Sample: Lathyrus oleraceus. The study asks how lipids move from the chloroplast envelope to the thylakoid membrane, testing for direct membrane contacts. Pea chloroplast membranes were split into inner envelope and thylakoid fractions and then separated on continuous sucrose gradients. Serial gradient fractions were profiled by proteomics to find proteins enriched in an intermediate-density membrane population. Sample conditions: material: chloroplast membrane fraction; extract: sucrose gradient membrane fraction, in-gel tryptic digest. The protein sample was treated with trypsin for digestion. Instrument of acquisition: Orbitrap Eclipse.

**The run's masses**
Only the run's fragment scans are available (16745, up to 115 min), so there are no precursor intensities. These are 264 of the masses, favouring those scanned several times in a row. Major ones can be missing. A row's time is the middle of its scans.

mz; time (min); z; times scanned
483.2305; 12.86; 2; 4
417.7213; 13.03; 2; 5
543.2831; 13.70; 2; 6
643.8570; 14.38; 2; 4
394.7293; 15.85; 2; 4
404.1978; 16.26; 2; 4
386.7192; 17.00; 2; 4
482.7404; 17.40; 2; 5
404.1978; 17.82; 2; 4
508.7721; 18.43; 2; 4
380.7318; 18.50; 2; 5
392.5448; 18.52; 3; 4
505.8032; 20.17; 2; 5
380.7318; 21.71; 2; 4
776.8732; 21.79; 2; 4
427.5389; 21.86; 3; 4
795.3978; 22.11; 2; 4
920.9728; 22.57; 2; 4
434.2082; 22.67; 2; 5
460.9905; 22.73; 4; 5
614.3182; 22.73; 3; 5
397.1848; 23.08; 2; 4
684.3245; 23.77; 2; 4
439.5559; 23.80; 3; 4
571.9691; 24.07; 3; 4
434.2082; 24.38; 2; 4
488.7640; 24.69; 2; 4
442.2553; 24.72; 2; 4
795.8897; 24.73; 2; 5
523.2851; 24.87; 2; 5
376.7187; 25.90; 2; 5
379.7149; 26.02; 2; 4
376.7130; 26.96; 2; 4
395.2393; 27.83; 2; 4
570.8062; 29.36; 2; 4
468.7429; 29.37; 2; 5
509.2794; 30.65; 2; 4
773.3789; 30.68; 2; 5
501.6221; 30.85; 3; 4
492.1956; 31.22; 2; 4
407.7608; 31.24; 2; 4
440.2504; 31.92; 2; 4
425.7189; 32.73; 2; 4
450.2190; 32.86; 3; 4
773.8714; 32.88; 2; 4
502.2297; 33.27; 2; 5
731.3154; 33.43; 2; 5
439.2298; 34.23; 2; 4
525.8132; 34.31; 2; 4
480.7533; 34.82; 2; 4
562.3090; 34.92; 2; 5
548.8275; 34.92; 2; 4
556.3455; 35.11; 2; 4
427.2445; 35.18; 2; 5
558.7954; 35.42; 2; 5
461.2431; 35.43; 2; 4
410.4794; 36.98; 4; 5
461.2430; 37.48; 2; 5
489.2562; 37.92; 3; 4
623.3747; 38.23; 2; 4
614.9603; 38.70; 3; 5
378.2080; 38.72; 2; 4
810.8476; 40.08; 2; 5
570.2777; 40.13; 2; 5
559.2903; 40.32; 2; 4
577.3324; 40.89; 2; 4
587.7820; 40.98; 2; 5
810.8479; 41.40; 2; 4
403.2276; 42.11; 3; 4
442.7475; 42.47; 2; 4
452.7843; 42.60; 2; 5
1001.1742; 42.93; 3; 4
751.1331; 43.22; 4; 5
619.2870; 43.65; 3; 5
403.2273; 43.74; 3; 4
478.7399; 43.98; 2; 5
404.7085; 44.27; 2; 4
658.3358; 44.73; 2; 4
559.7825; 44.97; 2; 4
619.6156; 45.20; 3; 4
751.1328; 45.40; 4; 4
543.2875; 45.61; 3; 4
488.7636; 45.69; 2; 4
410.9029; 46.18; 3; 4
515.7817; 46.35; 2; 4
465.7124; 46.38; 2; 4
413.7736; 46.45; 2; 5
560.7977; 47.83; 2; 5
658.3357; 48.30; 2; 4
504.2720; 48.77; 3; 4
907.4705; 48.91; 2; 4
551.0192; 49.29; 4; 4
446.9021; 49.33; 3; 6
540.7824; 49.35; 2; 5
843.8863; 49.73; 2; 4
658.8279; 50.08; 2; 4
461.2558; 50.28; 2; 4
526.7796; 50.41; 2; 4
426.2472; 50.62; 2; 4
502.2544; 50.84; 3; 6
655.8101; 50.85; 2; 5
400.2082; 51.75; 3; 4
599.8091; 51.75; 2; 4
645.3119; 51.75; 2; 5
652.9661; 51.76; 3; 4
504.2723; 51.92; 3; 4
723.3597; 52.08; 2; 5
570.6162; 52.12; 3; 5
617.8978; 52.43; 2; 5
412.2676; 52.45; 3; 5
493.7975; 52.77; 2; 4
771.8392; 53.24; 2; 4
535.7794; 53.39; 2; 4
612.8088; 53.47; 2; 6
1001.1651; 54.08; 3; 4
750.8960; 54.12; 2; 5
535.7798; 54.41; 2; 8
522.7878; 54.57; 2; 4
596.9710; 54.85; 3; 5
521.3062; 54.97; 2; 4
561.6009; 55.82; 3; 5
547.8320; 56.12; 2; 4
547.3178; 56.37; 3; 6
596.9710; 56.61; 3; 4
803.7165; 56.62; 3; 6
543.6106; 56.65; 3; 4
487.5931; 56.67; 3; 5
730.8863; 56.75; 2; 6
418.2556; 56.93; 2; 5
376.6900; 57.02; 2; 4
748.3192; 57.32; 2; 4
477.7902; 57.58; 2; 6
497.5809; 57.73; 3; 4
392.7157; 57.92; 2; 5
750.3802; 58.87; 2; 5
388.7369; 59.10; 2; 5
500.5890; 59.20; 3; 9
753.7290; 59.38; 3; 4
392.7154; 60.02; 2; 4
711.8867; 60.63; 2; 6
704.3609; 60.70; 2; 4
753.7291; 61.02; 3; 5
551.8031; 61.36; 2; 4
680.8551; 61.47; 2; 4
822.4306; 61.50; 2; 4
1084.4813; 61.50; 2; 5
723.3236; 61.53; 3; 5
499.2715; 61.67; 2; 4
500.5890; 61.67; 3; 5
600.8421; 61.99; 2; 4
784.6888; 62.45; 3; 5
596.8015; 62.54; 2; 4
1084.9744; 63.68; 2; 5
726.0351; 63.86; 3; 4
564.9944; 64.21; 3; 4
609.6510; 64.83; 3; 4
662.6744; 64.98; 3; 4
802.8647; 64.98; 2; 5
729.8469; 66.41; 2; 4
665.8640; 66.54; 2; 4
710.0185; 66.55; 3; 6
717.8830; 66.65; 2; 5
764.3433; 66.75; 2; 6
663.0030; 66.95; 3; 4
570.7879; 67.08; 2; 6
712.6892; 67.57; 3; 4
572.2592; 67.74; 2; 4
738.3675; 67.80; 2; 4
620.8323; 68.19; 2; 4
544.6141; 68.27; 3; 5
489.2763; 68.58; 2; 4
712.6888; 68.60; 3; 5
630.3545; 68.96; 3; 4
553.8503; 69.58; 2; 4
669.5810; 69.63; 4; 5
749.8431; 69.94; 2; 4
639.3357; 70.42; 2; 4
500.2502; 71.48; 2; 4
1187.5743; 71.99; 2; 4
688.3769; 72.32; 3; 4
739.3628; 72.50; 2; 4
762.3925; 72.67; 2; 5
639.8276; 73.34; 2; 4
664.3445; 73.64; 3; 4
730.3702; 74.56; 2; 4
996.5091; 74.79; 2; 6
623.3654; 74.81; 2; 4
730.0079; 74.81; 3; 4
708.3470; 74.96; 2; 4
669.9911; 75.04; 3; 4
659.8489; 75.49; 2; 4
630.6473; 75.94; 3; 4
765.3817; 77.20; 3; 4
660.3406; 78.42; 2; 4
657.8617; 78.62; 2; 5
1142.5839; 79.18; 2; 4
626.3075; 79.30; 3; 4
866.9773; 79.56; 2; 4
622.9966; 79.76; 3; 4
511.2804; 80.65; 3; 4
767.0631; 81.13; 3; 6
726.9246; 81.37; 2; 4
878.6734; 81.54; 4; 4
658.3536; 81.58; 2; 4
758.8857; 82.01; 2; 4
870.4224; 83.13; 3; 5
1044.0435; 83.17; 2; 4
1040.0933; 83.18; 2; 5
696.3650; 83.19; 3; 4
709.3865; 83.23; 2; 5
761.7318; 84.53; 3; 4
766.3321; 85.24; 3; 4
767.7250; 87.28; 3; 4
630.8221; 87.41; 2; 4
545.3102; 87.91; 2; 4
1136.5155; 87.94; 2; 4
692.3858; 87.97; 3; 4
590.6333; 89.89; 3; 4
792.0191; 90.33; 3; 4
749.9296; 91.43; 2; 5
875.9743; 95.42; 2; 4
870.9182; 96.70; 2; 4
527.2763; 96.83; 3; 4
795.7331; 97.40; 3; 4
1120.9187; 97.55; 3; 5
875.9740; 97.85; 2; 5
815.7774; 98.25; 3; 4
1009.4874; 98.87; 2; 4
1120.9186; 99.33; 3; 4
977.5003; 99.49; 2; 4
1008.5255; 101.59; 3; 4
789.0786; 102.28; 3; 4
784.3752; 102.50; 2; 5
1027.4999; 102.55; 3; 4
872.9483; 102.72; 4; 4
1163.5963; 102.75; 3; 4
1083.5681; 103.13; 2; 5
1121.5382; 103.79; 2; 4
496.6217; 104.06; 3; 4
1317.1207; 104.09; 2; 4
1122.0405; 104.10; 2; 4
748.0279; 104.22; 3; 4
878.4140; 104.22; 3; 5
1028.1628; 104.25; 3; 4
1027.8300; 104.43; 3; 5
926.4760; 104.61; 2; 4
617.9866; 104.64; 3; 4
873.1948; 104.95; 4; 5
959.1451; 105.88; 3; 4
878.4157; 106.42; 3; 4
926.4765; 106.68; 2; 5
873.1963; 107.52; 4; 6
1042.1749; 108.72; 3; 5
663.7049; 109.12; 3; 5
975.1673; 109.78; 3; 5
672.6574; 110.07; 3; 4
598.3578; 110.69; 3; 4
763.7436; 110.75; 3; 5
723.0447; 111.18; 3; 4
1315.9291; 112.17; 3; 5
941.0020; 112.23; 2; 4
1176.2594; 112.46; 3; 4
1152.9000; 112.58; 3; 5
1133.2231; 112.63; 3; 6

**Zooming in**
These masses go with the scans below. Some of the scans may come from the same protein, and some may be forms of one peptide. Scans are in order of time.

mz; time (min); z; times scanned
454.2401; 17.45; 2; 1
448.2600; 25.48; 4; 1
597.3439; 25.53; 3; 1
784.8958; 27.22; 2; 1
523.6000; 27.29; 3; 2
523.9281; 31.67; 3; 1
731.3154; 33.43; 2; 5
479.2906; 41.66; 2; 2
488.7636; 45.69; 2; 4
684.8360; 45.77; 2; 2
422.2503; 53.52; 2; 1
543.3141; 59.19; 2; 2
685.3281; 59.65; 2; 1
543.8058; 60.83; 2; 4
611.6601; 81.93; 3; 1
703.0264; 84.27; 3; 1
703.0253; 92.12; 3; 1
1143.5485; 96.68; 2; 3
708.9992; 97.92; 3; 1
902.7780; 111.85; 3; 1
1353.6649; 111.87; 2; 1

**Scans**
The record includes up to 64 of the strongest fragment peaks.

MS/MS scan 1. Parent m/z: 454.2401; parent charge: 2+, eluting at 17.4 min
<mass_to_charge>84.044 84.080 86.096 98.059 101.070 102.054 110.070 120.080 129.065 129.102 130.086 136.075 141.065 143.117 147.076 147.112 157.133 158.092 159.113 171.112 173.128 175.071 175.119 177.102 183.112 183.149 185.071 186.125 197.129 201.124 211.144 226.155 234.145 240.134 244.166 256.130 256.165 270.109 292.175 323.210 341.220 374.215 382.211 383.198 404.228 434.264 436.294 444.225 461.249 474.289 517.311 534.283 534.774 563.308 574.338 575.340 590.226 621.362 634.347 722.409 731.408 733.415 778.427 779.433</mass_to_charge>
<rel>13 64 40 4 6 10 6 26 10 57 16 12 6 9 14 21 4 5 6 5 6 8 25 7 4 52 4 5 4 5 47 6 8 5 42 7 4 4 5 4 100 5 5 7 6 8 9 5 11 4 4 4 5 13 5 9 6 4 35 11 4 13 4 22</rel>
Putative peptide: SSVAESLSK
Estimated confidence: firm, 99%
Runners-up: none found
Marked peaks:
ion	m/z
y1	147.112
y2	234.145
y4	434.264
y5	563.308
y6	634.347
y7	733.415
b2	175.071
y1-H2O	129.102
y1-NH3	130.086
b3-H2O	256.130
a2	147.076
E-H2O immonium	84.044
K-NH3 immonium	84.080
L/I immonium	86.096
E immonium	102.054

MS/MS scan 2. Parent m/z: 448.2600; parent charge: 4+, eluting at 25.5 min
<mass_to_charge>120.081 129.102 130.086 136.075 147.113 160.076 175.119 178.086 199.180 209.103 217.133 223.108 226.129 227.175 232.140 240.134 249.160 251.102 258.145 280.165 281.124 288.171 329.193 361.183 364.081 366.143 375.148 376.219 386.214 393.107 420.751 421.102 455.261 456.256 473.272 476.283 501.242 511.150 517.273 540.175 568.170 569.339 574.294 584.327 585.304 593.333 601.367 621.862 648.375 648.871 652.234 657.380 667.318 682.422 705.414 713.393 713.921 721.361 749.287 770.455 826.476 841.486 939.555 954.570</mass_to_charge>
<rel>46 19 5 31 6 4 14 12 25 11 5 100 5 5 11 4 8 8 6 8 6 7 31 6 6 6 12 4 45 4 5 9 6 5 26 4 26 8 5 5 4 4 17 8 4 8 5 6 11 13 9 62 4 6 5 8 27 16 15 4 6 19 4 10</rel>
Putative peptide: SYLIAIRDEKKPTQK
Estimated confidence: firm, 99%
Runners-up: none found
Marked peaks:
ion	m/z
y1	147.113
y3	376.219
y4	473.272
y5	601.367
y10^2	621.862
y11^2	657.380
y12^2	713.921
y12^3	476.283
b2	251.102
y1-H2O	129.102
y1-NH3	130.086
y2-NH3	258.145
y4-H2O	455.261
y7-H2O^2	420.751
y11-H2O^2	648.375
y11-NH3^2	648.871
y12-NH3^2	705.414
a2	223.108
internal-LI-CO	199.180
internal-LI	227.175
internal-AIRD	456.256
Y immonium	136.075

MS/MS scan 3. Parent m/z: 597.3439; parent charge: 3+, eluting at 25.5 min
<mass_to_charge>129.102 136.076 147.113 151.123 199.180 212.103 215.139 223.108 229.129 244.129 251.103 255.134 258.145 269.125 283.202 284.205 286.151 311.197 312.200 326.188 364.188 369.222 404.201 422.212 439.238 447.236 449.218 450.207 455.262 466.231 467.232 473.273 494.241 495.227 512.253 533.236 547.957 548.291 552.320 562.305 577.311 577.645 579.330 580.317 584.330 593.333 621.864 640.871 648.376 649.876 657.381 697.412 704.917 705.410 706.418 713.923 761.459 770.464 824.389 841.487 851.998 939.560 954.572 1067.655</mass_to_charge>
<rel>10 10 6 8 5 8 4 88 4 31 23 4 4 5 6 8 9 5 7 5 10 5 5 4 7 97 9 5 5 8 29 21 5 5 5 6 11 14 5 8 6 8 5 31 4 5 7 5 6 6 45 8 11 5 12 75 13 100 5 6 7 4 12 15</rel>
Same neutral mass as scan 2, at another charge and at about the same time. Recurring here: scan 2's b2, y1, y4, y10^2, y11^2 and y12^2.
Putative peptide: SYLIAIRDEKKPTQK
Estimated confidence: firm, 99%
Runners-up: none found
Marked peaks:
ion	m/z
y1	147.113
y4	473.273
y10^2	621.864
y11^2	657.381
y12^2	713.923
y13^2	770.464
y14^2	851.998
b2	251.103
b3	364.188
y1-H2O	129.102
y2-NH3	258.145
y4-H2O	455.262
y11-H2O^2	648.376
y12-H2O^2	704.917
y12-NH3^2	705.410
y13-H2O^2	761.459
a2	223.108
Y immonium	136.076

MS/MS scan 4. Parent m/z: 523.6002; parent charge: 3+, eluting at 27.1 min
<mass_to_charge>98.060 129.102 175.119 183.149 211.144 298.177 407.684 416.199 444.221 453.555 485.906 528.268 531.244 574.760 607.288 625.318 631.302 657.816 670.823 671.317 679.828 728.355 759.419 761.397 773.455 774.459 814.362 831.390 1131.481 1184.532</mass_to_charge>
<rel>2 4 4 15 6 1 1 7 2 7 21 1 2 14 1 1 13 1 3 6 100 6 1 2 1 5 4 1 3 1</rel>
Putative peptide: LPPLSTEPNRC(cam)ER
Estimated confidence: firm, 99%
Runners-up: none found
Marked peaks:
ion	m/z
y1	175.119
y6	831.390
y6^2	416.199
y8^2	531.244
y9^2	574.760
y10^2	631.302
y11^2	679.828
y11^3	453.555
y12^2	728.355
y12^3	485.906
b2	211.144
y6-NH3	814.362
y6-NH3^2	407.684
y9-NH3	1131.481
y11-H2O^2	670.823
y11-NH3^2	671.317
a2	183.149
internal-PLS	298.177
internal-PLSTE	528.268
internal-PPLSTE	625.318

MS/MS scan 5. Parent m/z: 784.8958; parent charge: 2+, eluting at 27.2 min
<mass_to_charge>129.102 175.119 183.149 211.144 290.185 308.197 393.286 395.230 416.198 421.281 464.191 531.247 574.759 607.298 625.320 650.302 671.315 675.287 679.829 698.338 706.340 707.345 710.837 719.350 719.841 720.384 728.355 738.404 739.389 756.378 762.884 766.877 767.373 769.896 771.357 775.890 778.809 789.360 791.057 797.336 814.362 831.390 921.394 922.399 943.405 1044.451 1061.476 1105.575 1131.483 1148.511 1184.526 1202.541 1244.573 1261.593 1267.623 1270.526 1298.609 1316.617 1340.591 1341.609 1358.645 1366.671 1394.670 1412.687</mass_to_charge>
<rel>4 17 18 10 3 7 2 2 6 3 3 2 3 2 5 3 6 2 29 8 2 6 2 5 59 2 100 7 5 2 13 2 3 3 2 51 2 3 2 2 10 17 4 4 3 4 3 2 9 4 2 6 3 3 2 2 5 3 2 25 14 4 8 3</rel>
Same neutral mass as scan 4, at another charge and at about the same time. Shared peaks include scan 4's b2, y1, y6, y6^2, y8^2, y9^2, y11^2 and y12^2.
Putative peptide: LPPLSTEPNRC(cam)ER
Estimated confidence: firm, 99%
Runners-up: none found
Marked peaks:
ion	m/z
y1	175.119
y3	464.191
y6	831.390
y6^2	416.198
y8	1061.476
y8^2	531.247
y9	1148.511
y9^2	574.759
y10	1261.593
y11	1358.645
y11^2	679.829
y12^2	728.355
b2	211.144
b3	308.197
b4	421.281
b7	738.404
b12	1394.670
y6-NH3	814.362
y7-NH3	943.405
y8-NH3	1044.451
y9-NH3	1131.483
y10-NH3	1244.573
y11-NH3	1341.609
y11-NH3^2	671.315
y12-H2O^2	719.350
y12-NH3^2	719.841
b3-H2O	290.185
a2	183.149
a4	393.286
a12	1366.671
p-H2O^2	775.890
internal-PPLS	395.230
internal-PPLSTE	625.320

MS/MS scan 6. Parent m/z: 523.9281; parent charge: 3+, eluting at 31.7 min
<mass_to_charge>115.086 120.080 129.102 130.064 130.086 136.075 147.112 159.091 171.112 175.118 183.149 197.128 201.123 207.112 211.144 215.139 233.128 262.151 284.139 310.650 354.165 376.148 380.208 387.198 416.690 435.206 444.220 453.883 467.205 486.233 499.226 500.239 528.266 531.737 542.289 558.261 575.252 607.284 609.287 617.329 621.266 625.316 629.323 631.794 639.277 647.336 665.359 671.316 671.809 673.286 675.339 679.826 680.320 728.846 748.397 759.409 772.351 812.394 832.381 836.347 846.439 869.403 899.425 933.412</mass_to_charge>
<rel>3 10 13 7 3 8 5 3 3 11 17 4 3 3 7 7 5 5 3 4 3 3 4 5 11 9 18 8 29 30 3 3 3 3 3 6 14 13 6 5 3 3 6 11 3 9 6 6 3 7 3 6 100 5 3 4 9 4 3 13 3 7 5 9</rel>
Compared with scan 4, this peptide measures about 0.98 Da heavier. Shared peaks include that scan's b2 and y1. Shifted by that mass, divided by the ion's charge: that scan's y6^2 to 416.690, y8^2 to 531.737, y9^2 to 575.252, y10^2 to 631.794, y11^2 to 680.320.
Putative peptide: LPPLSTEPN(deam)RC(cam)ER
Estimated confidence: firm, 98%
Runners-up: none found
Marked peaks:
ion	m/z
y1	175.118
y4^2	310.650
y6^2	416.690
y8^2	531.737
y9^2	575.252
y10^2	631.794
y11^2	680.320
y11^3	453.883
y12^2	728.846
y12^3	486.233
b2	211.144
y11-H2O^2	671.316
y11-NH3^2	671.809
a2	183.149
internal-PLSTE	528.266
internal-PPLSTE	625.316

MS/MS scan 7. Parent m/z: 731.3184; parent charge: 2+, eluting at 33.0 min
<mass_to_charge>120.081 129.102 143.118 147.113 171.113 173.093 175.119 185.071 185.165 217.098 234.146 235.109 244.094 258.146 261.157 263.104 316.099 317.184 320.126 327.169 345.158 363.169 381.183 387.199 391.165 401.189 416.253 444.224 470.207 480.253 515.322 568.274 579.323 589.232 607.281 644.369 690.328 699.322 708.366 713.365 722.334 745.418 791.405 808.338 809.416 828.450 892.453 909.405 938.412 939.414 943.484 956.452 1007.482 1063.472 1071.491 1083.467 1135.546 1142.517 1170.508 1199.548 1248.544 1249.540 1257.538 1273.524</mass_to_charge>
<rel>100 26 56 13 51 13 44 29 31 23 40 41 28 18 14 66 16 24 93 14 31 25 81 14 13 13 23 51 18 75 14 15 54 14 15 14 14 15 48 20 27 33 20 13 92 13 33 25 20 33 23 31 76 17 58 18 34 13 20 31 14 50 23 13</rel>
Putative peptide: FDGADM(ox)TEVVM(ox)SK
Estimated confidence: firm, 99%
Runners-up: none found
Marked peaks:
ion	m/z
y1	147.113
y2	234.146
y3	381.183
y4	480.253
y5	579.323
y6	708.366
y7	809.416
y8	956.452
y9	1071.491
y10	1142.517
y11	1199.548
b2	263.104
b3	320.126
b4	391.165
y1-H2O	129.102
y3-CH4SO	317.184
y3-H2O	363.169
y4-CH4SO	416.253
y5-CH4SO	515.322
y6-CH4SO	644.369
y7-CH4SO	745.418
y7-H2O	791.405
y8-CH4SO	892.453
y8-NH3	939.414
y9-CH4SO	1007.482
y11-CH4SO	1135.546
b6-CH4SO	589.232
a2	235.109
p-CH4SO^2	699.322
internal-DGA	244.094
F immonium	120.081

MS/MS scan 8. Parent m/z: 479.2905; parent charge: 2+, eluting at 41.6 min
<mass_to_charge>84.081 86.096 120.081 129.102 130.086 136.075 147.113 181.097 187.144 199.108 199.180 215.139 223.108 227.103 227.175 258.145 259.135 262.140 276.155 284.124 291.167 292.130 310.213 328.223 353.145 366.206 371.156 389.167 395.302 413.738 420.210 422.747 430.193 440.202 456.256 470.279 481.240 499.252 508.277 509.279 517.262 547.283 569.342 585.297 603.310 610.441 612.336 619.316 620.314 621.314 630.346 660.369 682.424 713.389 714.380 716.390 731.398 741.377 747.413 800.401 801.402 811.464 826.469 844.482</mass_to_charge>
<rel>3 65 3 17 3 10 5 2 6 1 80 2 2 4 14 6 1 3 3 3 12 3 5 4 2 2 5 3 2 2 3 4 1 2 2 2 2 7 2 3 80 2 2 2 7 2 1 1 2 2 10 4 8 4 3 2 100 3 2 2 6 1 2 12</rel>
Putative peptide: LIAIRDEK
Estimated confidence: firm, 99%
Runners-up: none found
Marked peaks:
ion	m/z
y1	147.113
y2	276.155
y4	547.283
y5	660.369
y6	731.398
y6^2	366.206
y7	844.482
y7^2	422.747
b2	227.175
b6	682.424
b7	811.464
y1-H2O	129.102
y1-NH3	130.086
y2-H2O	258.145
y6-H2O	713.389
y6-NH3	714.380
a2	199.180
internal-AIRD	456.256
K-NH3 immonium	84.081
L/I immonium	86.096

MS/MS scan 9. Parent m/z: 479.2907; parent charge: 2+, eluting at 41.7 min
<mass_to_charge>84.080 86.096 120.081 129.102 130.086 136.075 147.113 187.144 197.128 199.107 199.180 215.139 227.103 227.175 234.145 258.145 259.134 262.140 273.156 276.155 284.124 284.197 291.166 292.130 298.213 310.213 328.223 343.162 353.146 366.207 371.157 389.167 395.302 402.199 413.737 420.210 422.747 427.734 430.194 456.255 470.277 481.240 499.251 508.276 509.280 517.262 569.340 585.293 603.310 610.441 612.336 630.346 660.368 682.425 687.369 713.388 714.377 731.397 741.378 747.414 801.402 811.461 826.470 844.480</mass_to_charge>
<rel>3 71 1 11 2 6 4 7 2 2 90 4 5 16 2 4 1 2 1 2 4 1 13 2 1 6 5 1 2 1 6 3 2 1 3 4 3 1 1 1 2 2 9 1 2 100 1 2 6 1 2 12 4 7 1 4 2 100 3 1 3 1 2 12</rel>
Same precursor as scan 8 and at about the same time. Recurring here: scan 8's b7, y1, y2, y5, y6, y6^2, y7 and y7^2.
Putative peptide: LIAIRDEK
Estimated confidence: firm, 99%
Runners-up: none found
Marked peaks:
ion	m/z
y1	147.113
y2	276.155
y5	660.368
y6	731.397
y6^2	366.207
y7	844.480
y7^2	422.747
b2	227.175
b3	298.213
b6	682.425
b7	811.461
y1-H2O	129.102
y1-NH3	130.086
y2-H2O	258.145
y6-H2O	713.388
y6-NH3	714.377
y7-H2O	826.470
a2	199.180
internal-AIRD	456.255
K-NH3 immonium	84.080
L/I immonium	86.096

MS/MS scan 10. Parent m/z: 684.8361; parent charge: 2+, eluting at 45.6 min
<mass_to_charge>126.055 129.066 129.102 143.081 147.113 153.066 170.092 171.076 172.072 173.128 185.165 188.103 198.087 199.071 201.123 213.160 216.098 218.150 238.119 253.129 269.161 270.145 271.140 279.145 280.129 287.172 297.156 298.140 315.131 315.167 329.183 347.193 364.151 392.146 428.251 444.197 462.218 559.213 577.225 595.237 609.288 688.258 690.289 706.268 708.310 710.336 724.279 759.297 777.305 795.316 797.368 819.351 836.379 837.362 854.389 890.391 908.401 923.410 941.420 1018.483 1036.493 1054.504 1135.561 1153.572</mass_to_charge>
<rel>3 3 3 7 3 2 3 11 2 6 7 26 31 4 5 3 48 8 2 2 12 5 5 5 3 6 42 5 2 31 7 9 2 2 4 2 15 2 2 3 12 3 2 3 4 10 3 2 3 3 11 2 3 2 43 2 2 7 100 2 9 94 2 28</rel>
Putative peptide: NTVLSGSTFDEAK
Estimated confidence: firm, 99%
Runners-up: none found
Marked peaks:
ion	m/z
y1	147.113
y2	218.150
y3	347.193
y4	462.218
y5	609.288
y6	710.336
y7	797.368
y8	854.389
y9	941.420
y10	1054.504
y11	1153.572
b2	216.098
b3	315.167
b4	428.251
y1-H2O	129.102
y2-NH3	201.123
y3-H2O	329.183
y8-H2O	836.379
y8-NH3	837.362
y9-H2O	923.410
y10-H2O	1036.493
y11-H2O	1135.561
b2-H2O	198.087
b2-NH3	199.071
b3-H2O	297.156
b3-NH3	298.140
a2	188.103
a3	287.172
internal-VL-CO	185.165
internal-VL	213.160
internal-TFD	364.151
internal-FDE	392.146

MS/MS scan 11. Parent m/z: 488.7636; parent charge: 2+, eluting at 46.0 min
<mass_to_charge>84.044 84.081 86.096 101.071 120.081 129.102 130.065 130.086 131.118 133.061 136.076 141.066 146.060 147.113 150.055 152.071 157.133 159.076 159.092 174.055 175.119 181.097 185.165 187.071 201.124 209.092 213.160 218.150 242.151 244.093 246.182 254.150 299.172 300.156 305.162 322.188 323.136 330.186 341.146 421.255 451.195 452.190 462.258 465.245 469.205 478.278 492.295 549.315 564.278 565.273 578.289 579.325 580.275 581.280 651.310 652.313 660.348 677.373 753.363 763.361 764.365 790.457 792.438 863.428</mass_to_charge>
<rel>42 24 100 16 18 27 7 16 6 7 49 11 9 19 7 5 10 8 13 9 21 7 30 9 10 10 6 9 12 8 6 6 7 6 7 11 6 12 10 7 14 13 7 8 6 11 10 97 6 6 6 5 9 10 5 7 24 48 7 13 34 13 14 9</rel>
Putative peptide: ADLQGAVFR
Estimated confidence: firm, 99%
Runners-up: none found
Marked peaks:
ion	m/z
y1	175.119
y2	322.188
y3	421.255
y4	492.295
y5	549.315
y6	677.373
y7	790.457
b2	187.071
b3	300.156
y2-NH3	305.162
y6-NH3	660.348
a2	159.076
internal-LQG	299.172
Q-NH3 immonium	84.044
L/I immonium	86.096
Q immonium	101.071
F immonium	120.081

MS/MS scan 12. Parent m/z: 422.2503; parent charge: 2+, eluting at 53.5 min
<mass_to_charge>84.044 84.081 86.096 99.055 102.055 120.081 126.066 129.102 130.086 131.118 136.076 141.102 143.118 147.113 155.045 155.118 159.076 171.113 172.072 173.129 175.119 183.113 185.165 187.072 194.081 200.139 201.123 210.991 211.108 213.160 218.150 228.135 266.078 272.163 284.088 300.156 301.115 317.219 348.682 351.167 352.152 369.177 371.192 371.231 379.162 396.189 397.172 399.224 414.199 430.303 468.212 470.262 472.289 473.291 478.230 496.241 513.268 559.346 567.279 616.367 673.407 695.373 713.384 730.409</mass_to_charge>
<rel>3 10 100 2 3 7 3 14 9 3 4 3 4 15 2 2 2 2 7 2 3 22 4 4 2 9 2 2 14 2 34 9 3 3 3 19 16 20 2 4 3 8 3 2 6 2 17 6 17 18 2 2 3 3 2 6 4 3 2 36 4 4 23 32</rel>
Putative peptide: LNGELVAK
Estimated confidence: firm, 99%
Runners-up: none found
Marked peaks:
ion	m/z
y1	147.113
y2	218.150
y3	317.219
y4	430.303
y5	559.346
y6	616.367
y7	730.409
b2	228.135
b4	414.199
y1-H2O	129.102
y1-NH3	130.086
y2-NH3	201.123
y7-NH3	713.384
b2-NH3	211.108
b4-H2O	396.189
b4-NH3	397.172
a2	200.139
internal-VA-CO	143.118
internal-GE-CO	159.076
internal-VA	171.113
internal-NG	172.072
internal-LV-CO	185.165
internal-GE	187.072
internal-LV	213.160
internal-GEL	300.156
internal-NGE	301.115
internal-GELV	399.224
E-H2O immonium	84.044
K-NH3 immonium	84.081
L/I immonium	86.096
E immonium	102.055

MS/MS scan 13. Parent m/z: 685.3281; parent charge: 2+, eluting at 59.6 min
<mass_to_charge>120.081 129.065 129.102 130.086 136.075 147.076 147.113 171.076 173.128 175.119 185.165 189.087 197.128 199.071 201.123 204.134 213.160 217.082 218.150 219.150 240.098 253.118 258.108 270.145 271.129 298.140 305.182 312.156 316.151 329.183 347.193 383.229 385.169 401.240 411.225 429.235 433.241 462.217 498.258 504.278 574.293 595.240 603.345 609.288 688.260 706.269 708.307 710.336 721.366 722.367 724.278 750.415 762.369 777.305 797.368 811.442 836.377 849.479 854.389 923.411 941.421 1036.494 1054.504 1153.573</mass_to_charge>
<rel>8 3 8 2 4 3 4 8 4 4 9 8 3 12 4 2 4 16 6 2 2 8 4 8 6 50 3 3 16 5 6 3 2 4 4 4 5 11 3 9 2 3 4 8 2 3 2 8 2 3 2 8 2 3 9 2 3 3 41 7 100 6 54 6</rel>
Against scan 10, the neutral mass is about 0.98 Da heavier. The peaks in common include scan 10's y4, y5, y6, y7, y8, y9, y10 and y11. Shifted by that mass: scan 10's b2 to 217.082, b3 to 316.151, b4 to 429.235.
Putative peptide: N(deam)TVLSGSTFDEAK
Estimated confidence: firm, 99%
Runners-up: none found
Marked peaks:
ion	m/z
y1	147.113
y2	218.150
y3	347.193
y4	462.217
y5	609.288
y6	710.336
y7	797.368
y8	854.389
y9	941.421
y10	1054.504
y11	1153.573
b2	217.082
b3	316.151
b4	429.235
y1-H2O	129.102
y1-NH3	130.086
y2-NH3	201.123
y3-H2O	329.183
y8-H2O	836.377
y9-H2O	923.411
y10-H2O	1036.494
b2-H2O	199.071
b3-H2O	298.140
b4-H2O	411.225
b5-H2O	498.258
a2	189.087
a4	401.240
internal-VL-CO	185.165
internal-VL	213.160
F immonium	120.081

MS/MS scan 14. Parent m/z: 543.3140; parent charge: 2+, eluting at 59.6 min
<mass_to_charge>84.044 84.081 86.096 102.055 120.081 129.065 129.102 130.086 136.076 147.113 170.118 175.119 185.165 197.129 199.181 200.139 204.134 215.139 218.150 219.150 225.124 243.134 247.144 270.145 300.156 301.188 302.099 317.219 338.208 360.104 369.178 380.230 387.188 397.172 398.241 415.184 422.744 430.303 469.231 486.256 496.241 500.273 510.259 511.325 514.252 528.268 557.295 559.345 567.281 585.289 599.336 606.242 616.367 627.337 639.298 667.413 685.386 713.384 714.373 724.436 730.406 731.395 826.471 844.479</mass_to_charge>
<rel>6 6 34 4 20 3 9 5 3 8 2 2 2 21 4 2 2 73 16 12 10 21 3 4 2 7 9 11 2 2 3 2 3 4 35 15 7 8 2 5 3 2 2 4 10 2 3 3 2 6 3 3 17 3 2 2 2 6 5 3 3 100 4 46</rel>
Against scan 12, the neutral mass is about 242.13 Da heavier. The peaks in common include that scan's y1, y2, y3, y4, y5, y6 and y7.
Putative peptide: ELLNGELVAK
Estimated confidence: firm, 99%
Runners-up: none found
Marked peaks:
ion	m/z
y1	147.113
y2	218.150
y3	317.219
y4	430.303
y5	559.345
y6	616.367
y7	730.406
b2	243.134
y1-H2O	129.102
y1-NH3	130.086
y2-H2O	200.139
y6-NH3	599.336
y7-NH3	713.384
y8-NH3	826.471
b2-H2O	225.124
b3-H2O	338.208
b5-NH3	510.259
b6-NH3	639.298
a1	102.055
a2	215.139
internal-GEL	300.156
internal-LLNG	398.241
E-H2O immonium	84.044
K-NH3 immonium	84.081
L/I immonium	86.096

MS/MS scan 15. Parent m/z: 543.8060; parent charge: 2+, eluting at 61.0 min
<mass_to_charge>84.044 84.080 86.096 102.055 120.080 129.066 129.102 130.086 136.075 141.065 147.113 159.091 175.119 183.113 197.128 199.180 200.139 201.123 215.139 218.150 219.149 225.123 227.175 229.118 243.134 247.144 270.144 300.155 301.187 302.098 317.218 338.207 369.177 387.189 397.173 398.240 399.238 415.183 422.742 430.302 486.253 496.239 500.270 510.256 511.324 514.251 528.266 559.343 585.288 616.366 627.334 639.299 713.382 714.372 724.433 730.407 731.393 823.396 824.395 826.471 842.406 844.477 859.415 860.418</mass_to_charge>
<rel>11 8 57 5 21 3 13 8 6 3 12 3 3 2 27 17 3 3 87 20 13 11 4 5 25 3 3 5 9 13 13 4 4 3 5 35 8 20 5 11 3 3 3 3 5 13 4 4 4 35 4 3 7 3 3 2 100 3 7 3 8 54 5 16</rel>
Relative to scan 14, the neutral mass is about 0.98 Da heavier. Shared peaks include that scan's b2, y1, y2, y3, y4, y5 and y6. Moved by the same mass: scan 14's y7 to 731.393.
Putative peptide: ELLN(deam)GELVAK
Estimated confidence: firm, 99%
Runners-up: none found
Marked peaks:
ion	m/z
y1	147.113
y2	218.150
y3	317.218
y4	430.302
y5	559.343
y6	616.366
y7	731.393
y8	844.477
y8^2	422.742
b2	243.134
b5	528.266
y1-H2O	129.102
y1-NH3	130.086
y2-H2O	200.139
y2-NH3	201.123
y7-H2O	713.382
y7-NH3	714.372
y8-H2O	826.471
b2-H2O	225.123
b3-H2O	338.207
b5-H2O	510.256
b6-H2O	639.299
a1	102.055
a2	215.139
a5	500.270
internal-LL-CO	199.180
internal-LL	227.175
internal-LN(deam)	229.118
internal-GEL	300.155
internal-N(deam)GE	302.098
internal-LN(deam)GE	415.183
E-H2O immonium	84.044
K-NH3 immonium	84.080
L/I immonium	86.096

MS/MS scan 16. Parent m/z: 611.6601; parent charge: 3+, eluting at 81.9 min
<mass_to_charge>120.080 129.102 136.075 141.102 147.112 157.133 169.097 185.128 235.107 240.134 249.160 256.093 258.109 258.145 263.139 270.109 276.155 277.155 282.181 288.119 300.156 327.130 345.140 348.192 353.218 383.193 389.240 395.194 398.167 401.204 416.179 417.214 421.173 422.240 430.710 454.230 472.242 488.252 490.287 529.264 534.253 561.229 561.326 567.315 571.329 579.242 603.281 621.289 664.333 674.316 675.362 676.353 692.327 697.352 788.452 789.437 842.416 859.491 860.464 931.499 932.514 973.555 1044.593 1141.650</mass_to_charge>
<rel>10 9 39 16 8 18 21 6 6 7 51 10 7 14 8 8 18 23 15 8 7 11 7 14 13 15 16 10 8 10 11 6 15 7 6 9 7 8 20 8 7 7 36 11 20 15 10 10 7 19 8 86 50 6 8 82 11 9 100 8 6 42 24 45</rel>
Putative peptide: IYAADSAPALAIN(deam)ATIEK
Estimated confidence: firm, 99%
Runners-up: none found
Marked peaks:
ion	m/z
y1	147.112
y2	276.155
y3	389.240
y4	490.287
y5	561.326
y6	676.353
y7	789.437
y8	860.464
y9	973.555
y10	1044.593
y11	1141.650
y11^2	571.329
b2	277.155
b3	348.192
b5	534.253
b6	621.289
b7	692.327
y1-H2O	129.102
y2-H2O	258.145
b6-H2O	603.281
b7-H2O	674.316
a2	249.160
a7	664.333
internal-AP-CO	141.102
internal-AL-CO	157.133
internal-AP	169.097
internal-AL	185.128
internal-YA	235.107
internal-APA	240.134
internal-AAD	258.109
internal-N(deam)AT-H2O	270.109
internal-PAL	282.181
internal-N(deam)AT	288.119
internal-AIN(deam)	300.156
internal-AADS	345.140
internal-APAL	353.218
internal-IN(deam)AT	401.204
internal-YAAD	421.173
Y immonium	136.075

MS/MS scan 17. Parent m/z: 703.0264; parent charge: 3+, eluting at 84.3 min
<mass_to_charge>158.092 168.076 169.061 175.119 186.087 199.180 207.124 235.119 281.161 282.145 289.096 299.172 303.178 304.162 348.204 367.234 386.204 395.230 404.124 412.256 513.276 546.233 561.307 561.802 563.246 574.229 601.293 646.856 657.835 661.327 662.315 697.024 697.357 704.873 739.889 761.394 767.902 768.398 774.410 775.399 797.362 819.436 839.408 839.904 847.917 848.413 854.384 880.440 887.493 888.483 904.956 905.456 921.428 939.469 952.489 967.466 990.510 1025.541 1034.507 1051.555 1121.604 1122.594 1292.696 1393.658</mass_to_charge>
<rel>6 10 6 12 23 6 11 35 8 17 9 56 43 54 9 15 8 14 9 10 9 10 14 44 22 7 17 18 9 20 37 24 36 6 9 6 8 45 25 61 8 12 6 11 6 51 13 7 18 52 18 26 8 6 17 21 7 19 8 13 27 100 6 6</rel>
Putative peptide: QGLLC(cam)GADGLPHLIVSGDQ(deam)R
Estimated confidence: good, 95%
Runners-up: none found
Marked peaks:
ion	m/z
y1	175.119
y2	304.162
y5	563.246
y6	662.315
y7	775.399
y8	888.483
y9	1025.541
y9^2	513.276
y10	1122.594
y10^2	561.802
y12	1292.696
y12^2	646.856
y14^2	739.889
y15^2	768.398
y16^2	848.413
y17^2	904.956
b2	186.087
b3	299.172
b4	412.256
y16-H2O^2	839.408
y16-NH3^2	839.904
y18-H2O^2	952.489
b2-H2O	168.076
b2-NH3	169.061
b3-H2O	281.161
b3-NH3	282.145
b4-NH3	395.230
b8-H2O	797.362
b9-H2O	854.384
b10-H2O	967.466
b12-H2O^2	601.293
b13-H2O^2	657.835
a2	158.092
p-H2O^3	697.024
p-NH3^3	697.357
internal-PH-CO	207.124
internal-PH	235.119
internal-C(cam)GA	289.096
internal-LPH	348.204
internal-C(cam)GAD	404.124
y17^2+i	905.456

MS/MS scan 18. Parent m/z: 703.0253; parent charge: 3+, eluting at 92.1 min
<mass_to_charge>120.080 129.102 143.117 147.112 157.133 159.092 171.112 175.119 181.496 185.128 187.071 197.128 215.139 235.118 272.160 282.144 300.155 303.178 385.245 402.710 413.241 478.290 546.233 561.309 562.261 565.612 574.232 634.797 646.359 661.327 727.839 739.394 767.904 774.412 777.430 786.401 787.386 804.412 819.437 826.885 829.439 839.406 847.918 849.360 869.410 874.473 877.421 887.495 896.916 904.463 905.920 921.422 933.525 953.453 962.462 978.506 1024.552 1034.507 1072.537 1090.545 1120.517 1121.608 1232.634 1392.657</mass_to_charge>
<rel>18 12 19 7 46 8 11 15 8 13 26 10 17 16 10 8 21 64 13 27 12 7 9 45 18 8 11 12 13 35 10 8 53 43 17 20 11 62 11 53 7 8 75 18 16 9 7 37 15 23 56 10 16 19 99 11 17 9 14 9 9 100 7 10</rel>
Putative peptide: Q(deam)GLLC(cam)GADGLPHLIVSGDQR
Estimated confidence: firm, 98%
Runners-up: none found
Marked peaks:
ion	m/z
y1	175.119
y2	303.178
y5	562.261
y6	661.327
y7	774.412
y8	887.495
y9	1024.552
y10	1121.608
y10^2	561.309
y12^2	646.359
y14^2	739.394
y15^2	767.904
y16^2	847.918
y17^2	904.463
b2	187.071
b3	300.155
b4	413.241
y16-NH3^2	839.406
b3-H2O	282.144
a3	272.160
a4	385.245
internal-GL-CO	143.117
internal-GL	171.112
internal-PH	235.118

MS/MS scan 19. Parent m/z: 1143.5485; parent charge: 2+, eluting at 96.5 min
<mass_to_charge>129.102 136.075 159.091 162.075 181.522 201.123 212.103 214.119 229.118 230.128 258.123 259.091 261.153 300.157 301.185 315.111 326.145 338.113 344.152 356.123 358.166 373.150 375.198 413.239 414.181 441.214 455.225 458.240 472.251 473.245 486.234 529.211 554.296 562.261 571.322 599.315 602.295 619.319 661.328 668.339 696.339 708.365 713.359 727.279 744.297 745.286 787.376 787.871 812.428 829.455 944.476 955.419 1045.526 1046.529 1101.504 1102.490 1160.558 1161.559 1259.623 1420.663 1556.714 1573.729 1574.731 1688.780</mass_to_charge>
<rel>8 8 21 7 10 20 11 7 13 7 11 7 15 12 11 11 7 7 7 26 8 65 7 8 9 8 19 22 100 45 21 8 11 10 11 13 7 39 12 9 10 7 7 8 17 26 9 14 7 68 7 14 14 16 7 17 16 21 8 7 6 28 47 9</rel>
Putative peptide: WADILNPGC(cam)VN(deam)TDPIFPNNK
Estimated confidence: firm, 99%
Runners-up: none found
Marked peaks:
ion	m/z
y2	261.153
y3	375.198
y4	472.251
y5	619.319
y7	829.455
y8	944.476
y9	1045.526
y10	1160.558
y11	1259.623
y14	1573.729
b2	258.123
b3	373.150
b4	486.234
b5	599.315
b6	713.359
y1-H2O	129.102
y4-NH3	455.225
y5-NH3	602.295
y7-NH3	812.428
y14-NH3	1556.714
b6-NH3	696.339
a2	230.128
a4	458.240
a5	571.322
internal-DI-CO	201.123
internal-NP	212.103
internal-DI	229.118
internal-ADI	300.157
internal-PGC(cam)	315.111
internal-PNN	326.145
internal-ADIL	413.239
internal-PGC(cam)V	414.181
W immonium	159.091
y9+i	1046.529
y10+i	1161.559
y14+i	1574.731

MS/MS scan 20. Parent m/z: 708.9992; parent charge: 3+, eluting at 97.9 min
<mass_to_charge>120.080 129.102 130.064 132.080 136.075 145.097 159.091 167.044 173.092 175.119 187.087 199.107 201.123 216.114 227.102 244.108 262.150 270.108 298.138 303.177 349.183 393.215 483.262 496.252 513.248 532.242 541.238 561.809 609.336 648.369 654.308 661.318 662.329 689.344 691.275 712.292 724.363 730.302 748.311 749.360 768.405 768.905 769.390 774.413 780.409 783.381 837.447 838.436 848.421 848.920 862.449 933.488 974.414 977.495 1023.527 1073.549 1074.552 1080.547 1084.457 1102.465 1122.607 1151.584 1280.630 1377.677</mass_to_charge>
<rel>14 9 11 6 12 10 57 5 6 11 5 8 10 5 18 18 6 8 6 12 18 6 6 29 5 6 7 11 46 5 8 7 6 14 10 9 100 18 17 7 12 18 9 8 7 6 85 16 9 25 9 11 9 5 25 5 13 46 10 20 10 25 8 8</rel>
Putative peptide: TASQGSSEPEAGWLDLFSSR
Estimated confidence: firm, 99%
Runners-up: none found
Marked peaks:
ion	m/z
y1	175.119
y2	262.150
y3	349.183
y4	496.252
y5	609.336
y6	724.363
y7	837.447
y8	1023.527
y9	1080.547
y10	1151.584
y11	1280.630
y12	1377.677
y12^2	689.344
b2	173.092
b6	532.242
b8	748.311
b10	974.414
b12	1102.465
b8-H2O	730.302
b12-H2O	1084.457
a2	145.097
internal-EP-CO	199.107
internal-GW-CO	216.114
internal-EP	227.102
internal-GW	244.108
internal-PEA	298.138
internal-PEAGW	541.238
F immonium	120.080
W immonium	159.091

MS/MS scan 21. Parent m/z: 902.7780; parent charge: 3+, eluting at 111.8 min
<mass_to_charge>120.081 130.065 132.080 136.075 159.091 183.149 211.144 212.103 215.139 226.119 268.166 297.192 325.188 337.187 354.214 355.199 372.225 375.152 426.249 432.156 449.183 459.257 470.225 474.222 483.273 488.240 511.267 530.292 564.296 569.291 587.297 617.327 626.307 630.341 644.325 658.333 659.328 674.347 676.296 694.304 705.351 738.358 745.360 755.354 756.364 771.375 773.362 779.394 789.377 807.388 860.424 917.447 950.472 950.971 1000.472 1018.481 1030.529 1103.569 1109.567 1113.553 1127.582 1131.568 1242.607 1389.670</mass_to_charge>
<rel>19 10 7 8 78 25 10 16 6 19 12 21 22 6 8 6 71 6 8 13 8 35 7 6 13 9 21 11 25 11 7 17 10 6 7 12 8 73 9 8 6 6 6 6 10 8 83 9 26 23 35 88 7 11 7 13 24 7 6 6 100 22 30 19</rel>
Putative peptide: LTGTDVGYPGGLWFDPLGWGSASPQK
Estimated confidence: firm, 99%
Runners-up: none found
Marked peaks:
ion	m/z
y3	372.225
y4	459.257
y5	530.292
y6	617.327
y7	674.347
y8	860.424
y9	917.447
y10	1030.529
y11	1127.582
y11^2	564.296
y12	1242.607
y13	1389.670
y18^2	950.472
b2	215.139
b5	488.240
b6	587.297
b7	644.325
b8	807.388
b11	1018.481
b12	1131.568
y3-H2O	354.214
y11-H2O	1109.567
b4-H2O	355.199
b5-H2O	470.225
b6-H2O	569.291
b7-H2O	626.307
b8-H2O	789.377
b11-H2O	1000.472
b12-H2O	1113.553
a8	779.394
a12	1103.569
internal-PL-CO	183.149
internal-PL	211.144
internal-PGG	212.103
internal-PQ	226.119
internal-PLG	268.166
internal-PGGL	325.188
internal-TGTD	375.152
internal-WFD	449.183
internal-PGGLW	511.267
internal-PGGLWF	658.333
F immonium	120.081
Y immonium	136.075
W immonium	159.091
y18^2+i	950.971

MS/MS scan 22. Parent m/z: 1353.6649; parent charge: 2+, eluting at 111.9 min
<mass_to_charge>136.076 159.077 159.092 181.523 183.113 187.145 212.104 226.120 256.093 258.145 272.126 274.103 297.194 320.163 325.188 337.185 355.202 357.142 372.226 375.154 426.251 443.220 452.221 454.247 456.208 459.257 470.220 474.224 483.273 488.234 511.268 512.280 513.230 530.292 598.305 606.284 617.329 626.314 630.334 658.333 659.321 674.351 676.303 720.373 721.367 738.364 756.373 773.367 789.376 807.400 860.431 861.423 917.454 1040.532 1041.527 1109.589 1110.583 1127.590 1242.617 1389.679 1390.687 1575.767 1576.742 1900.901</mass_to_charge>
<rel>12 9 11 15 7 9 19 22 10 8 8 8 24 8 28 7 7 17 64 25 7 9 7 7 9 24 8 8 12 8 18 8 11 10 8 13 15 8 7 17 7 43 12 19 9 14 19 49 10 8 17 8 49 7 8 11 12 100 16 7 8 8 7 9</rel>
Same neutral mass as scan 21, at another charge and at about the same time. Recurring here: scan 21's y5, y6, y7, y8, y9, y11, y12 and y13.
Putative peptide: LTGTDVGYPGGLWFDPLGWGSASPQK
Estimated confidence: firm, 99%
Runners-up: none found
Marked peaks:
ion	m/z
y3	372.226
y4	459.257
y5	530.292
y6	617.329
y7	674.351
y8	860.431
y9	917.454
y11	1127.590
y12	1242.617
y13	1389.679
y14	1575.767
b5	488.234
b8	807.400
y2-NH3	258.145
y5-H2O	512.280
y11-H2O	1109.589
b4-H2O	355.202
b7-H2O	626.314
b8-H2O	789.376
a2	187.145
internal-TG	159.077
internal-PGG	212.104
internal-PQ	226.120
internal-GTD-H2O	256.093
internal-DVG	272.126
internal-GTD	274.103
internal-VGY	320.163
internal-PGGL	325.188
internal-TGTD	375.154
internal-PLGW	454.247
internal-PGGLW	511.268
internal-PLGWGS	598.305
Y immonium	136.076
W immonium	159.092
y11-H2O+i	1110.583
y13+i	1390.687

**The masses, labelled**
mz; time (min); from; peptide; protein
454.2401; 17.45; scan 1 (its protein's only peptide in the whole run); SSVAESLSK; Chalcone-flavonone isomerase family protein (A0A9D5BDS0) (rests on one peptide)
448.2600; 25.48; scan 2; SYLIAIRDEKKPTQK; Photosystem I reaction center subunit III (A0A9D5BNZ7)
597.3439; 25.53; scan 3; SYLIAIRDEKKPTQK; Photosystem I reaction center subunit III (A0A9D5BNZ7)
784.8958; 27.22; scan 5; LPPLSTEPNRC(cam)ER; Thylakoid lumenal 17.4 kDa protein (A0A9D4WPU8)
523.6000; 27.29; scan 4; LPPLSTEPNRC(cam)ER; Thylakoid lumenal 17.4 kDa protein (A0A9D4WPU8)
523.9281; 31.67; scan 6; LPPLSTEPN(deam)RC(cam)ER; Thylakoid lumenal 17.4 kDa protein (A0A9D4WPU8)
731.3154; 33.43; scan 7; FDGADM(ox)TEVVM(ox)SK; Thylakoid lumenal 17.4 kDa protein (A0A9D4WPU8)
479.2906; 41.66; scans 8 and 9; LIAIRDEK; Photosystem I reaction center subunit III (A0A9D5BNZ7)
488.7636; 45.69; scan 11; ADLQGAVFR; Thylakoid lumenal 17.4 kDa protein (A0A9D4WPU8)
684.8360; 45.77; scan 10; NTVLSGSTFDEAK; Thylakoid lumenal 17.4 kDa protein (A0A9D4WPU8)
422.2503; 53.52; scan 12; LNGELVAK; Photosystem I reaction center subunit III (A0A9D5BNZ7)
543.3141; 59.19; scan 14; ELLNGELVAK; Photosystem I reaction center subunit III (A0A9D5BNZ7)
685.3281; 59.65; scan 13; N(deam)TVLSGSTFDEAK; Thylakoid lumenal 17.4 kDa protein (A0A9D4WPU8)
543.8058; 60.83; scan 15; ELLN(deam)GELVAK; Photosystem I reaction center subunit III (A0A9D5BNZ7)
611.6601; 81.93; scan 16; IYAADSAPALAIN(deam)ATIEK; Photosystem I reaction center subunit III (A0A9D5BNZ7)
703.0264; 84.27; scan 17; QGLLC(cam)GADGLPHLIVSGDQ(deam)R; Photosystem I reaction center subunit III (A0A9D5BNZ7)
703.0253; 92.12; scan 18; Q(deam)GLLC(cam)GADGLPHLIVSGDQR; Photosystem I reaction center subunit III (A0A9D5BNZ7)
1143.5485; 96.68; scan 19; WADILNPGC(cam)VN(deam)TDPIFPNNK; lhaB
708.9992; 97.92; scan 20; TASQGSSEPEAGWLDLFSSR; Major facilitator superfamily (MFS) profile domain-containing protein (A0A9D5BGL9)
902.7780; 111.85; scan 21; LTGTDVGYPGGLWFDPLGWGSASPQK; lhaB
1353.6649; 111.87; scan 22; LTGTDVGYPGGLWFDPLGWGSASPQK; lhaB

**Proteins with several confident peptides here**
- Scans 2, 3, 8, 9, 12, 14, 15, 16, 17 and 18: 6 peptides of Photosystem I reaction center subunit III (KIW84_014646, A0A9D5BNZ7). These scans cover residues 134-151, 162-181, 206-220 and 246-255 of its 257 residues.
- Scans 4, 5, 6, 7, 10, 11 and 13: 4 peptides of Thylakoid lumenal 17.4 kDa protein (KIW84_052352, A0A9D4WPU8). These scans cover residues 87-99, 146-158 and 184-205 of its 241 residues.
- Scans 19, 21 and 22: 2 peptides of Chlorophyll a-b binding protein, chloroplastic (lhaB, Q41038). These scans cover residues 168-213 of its 269 residues.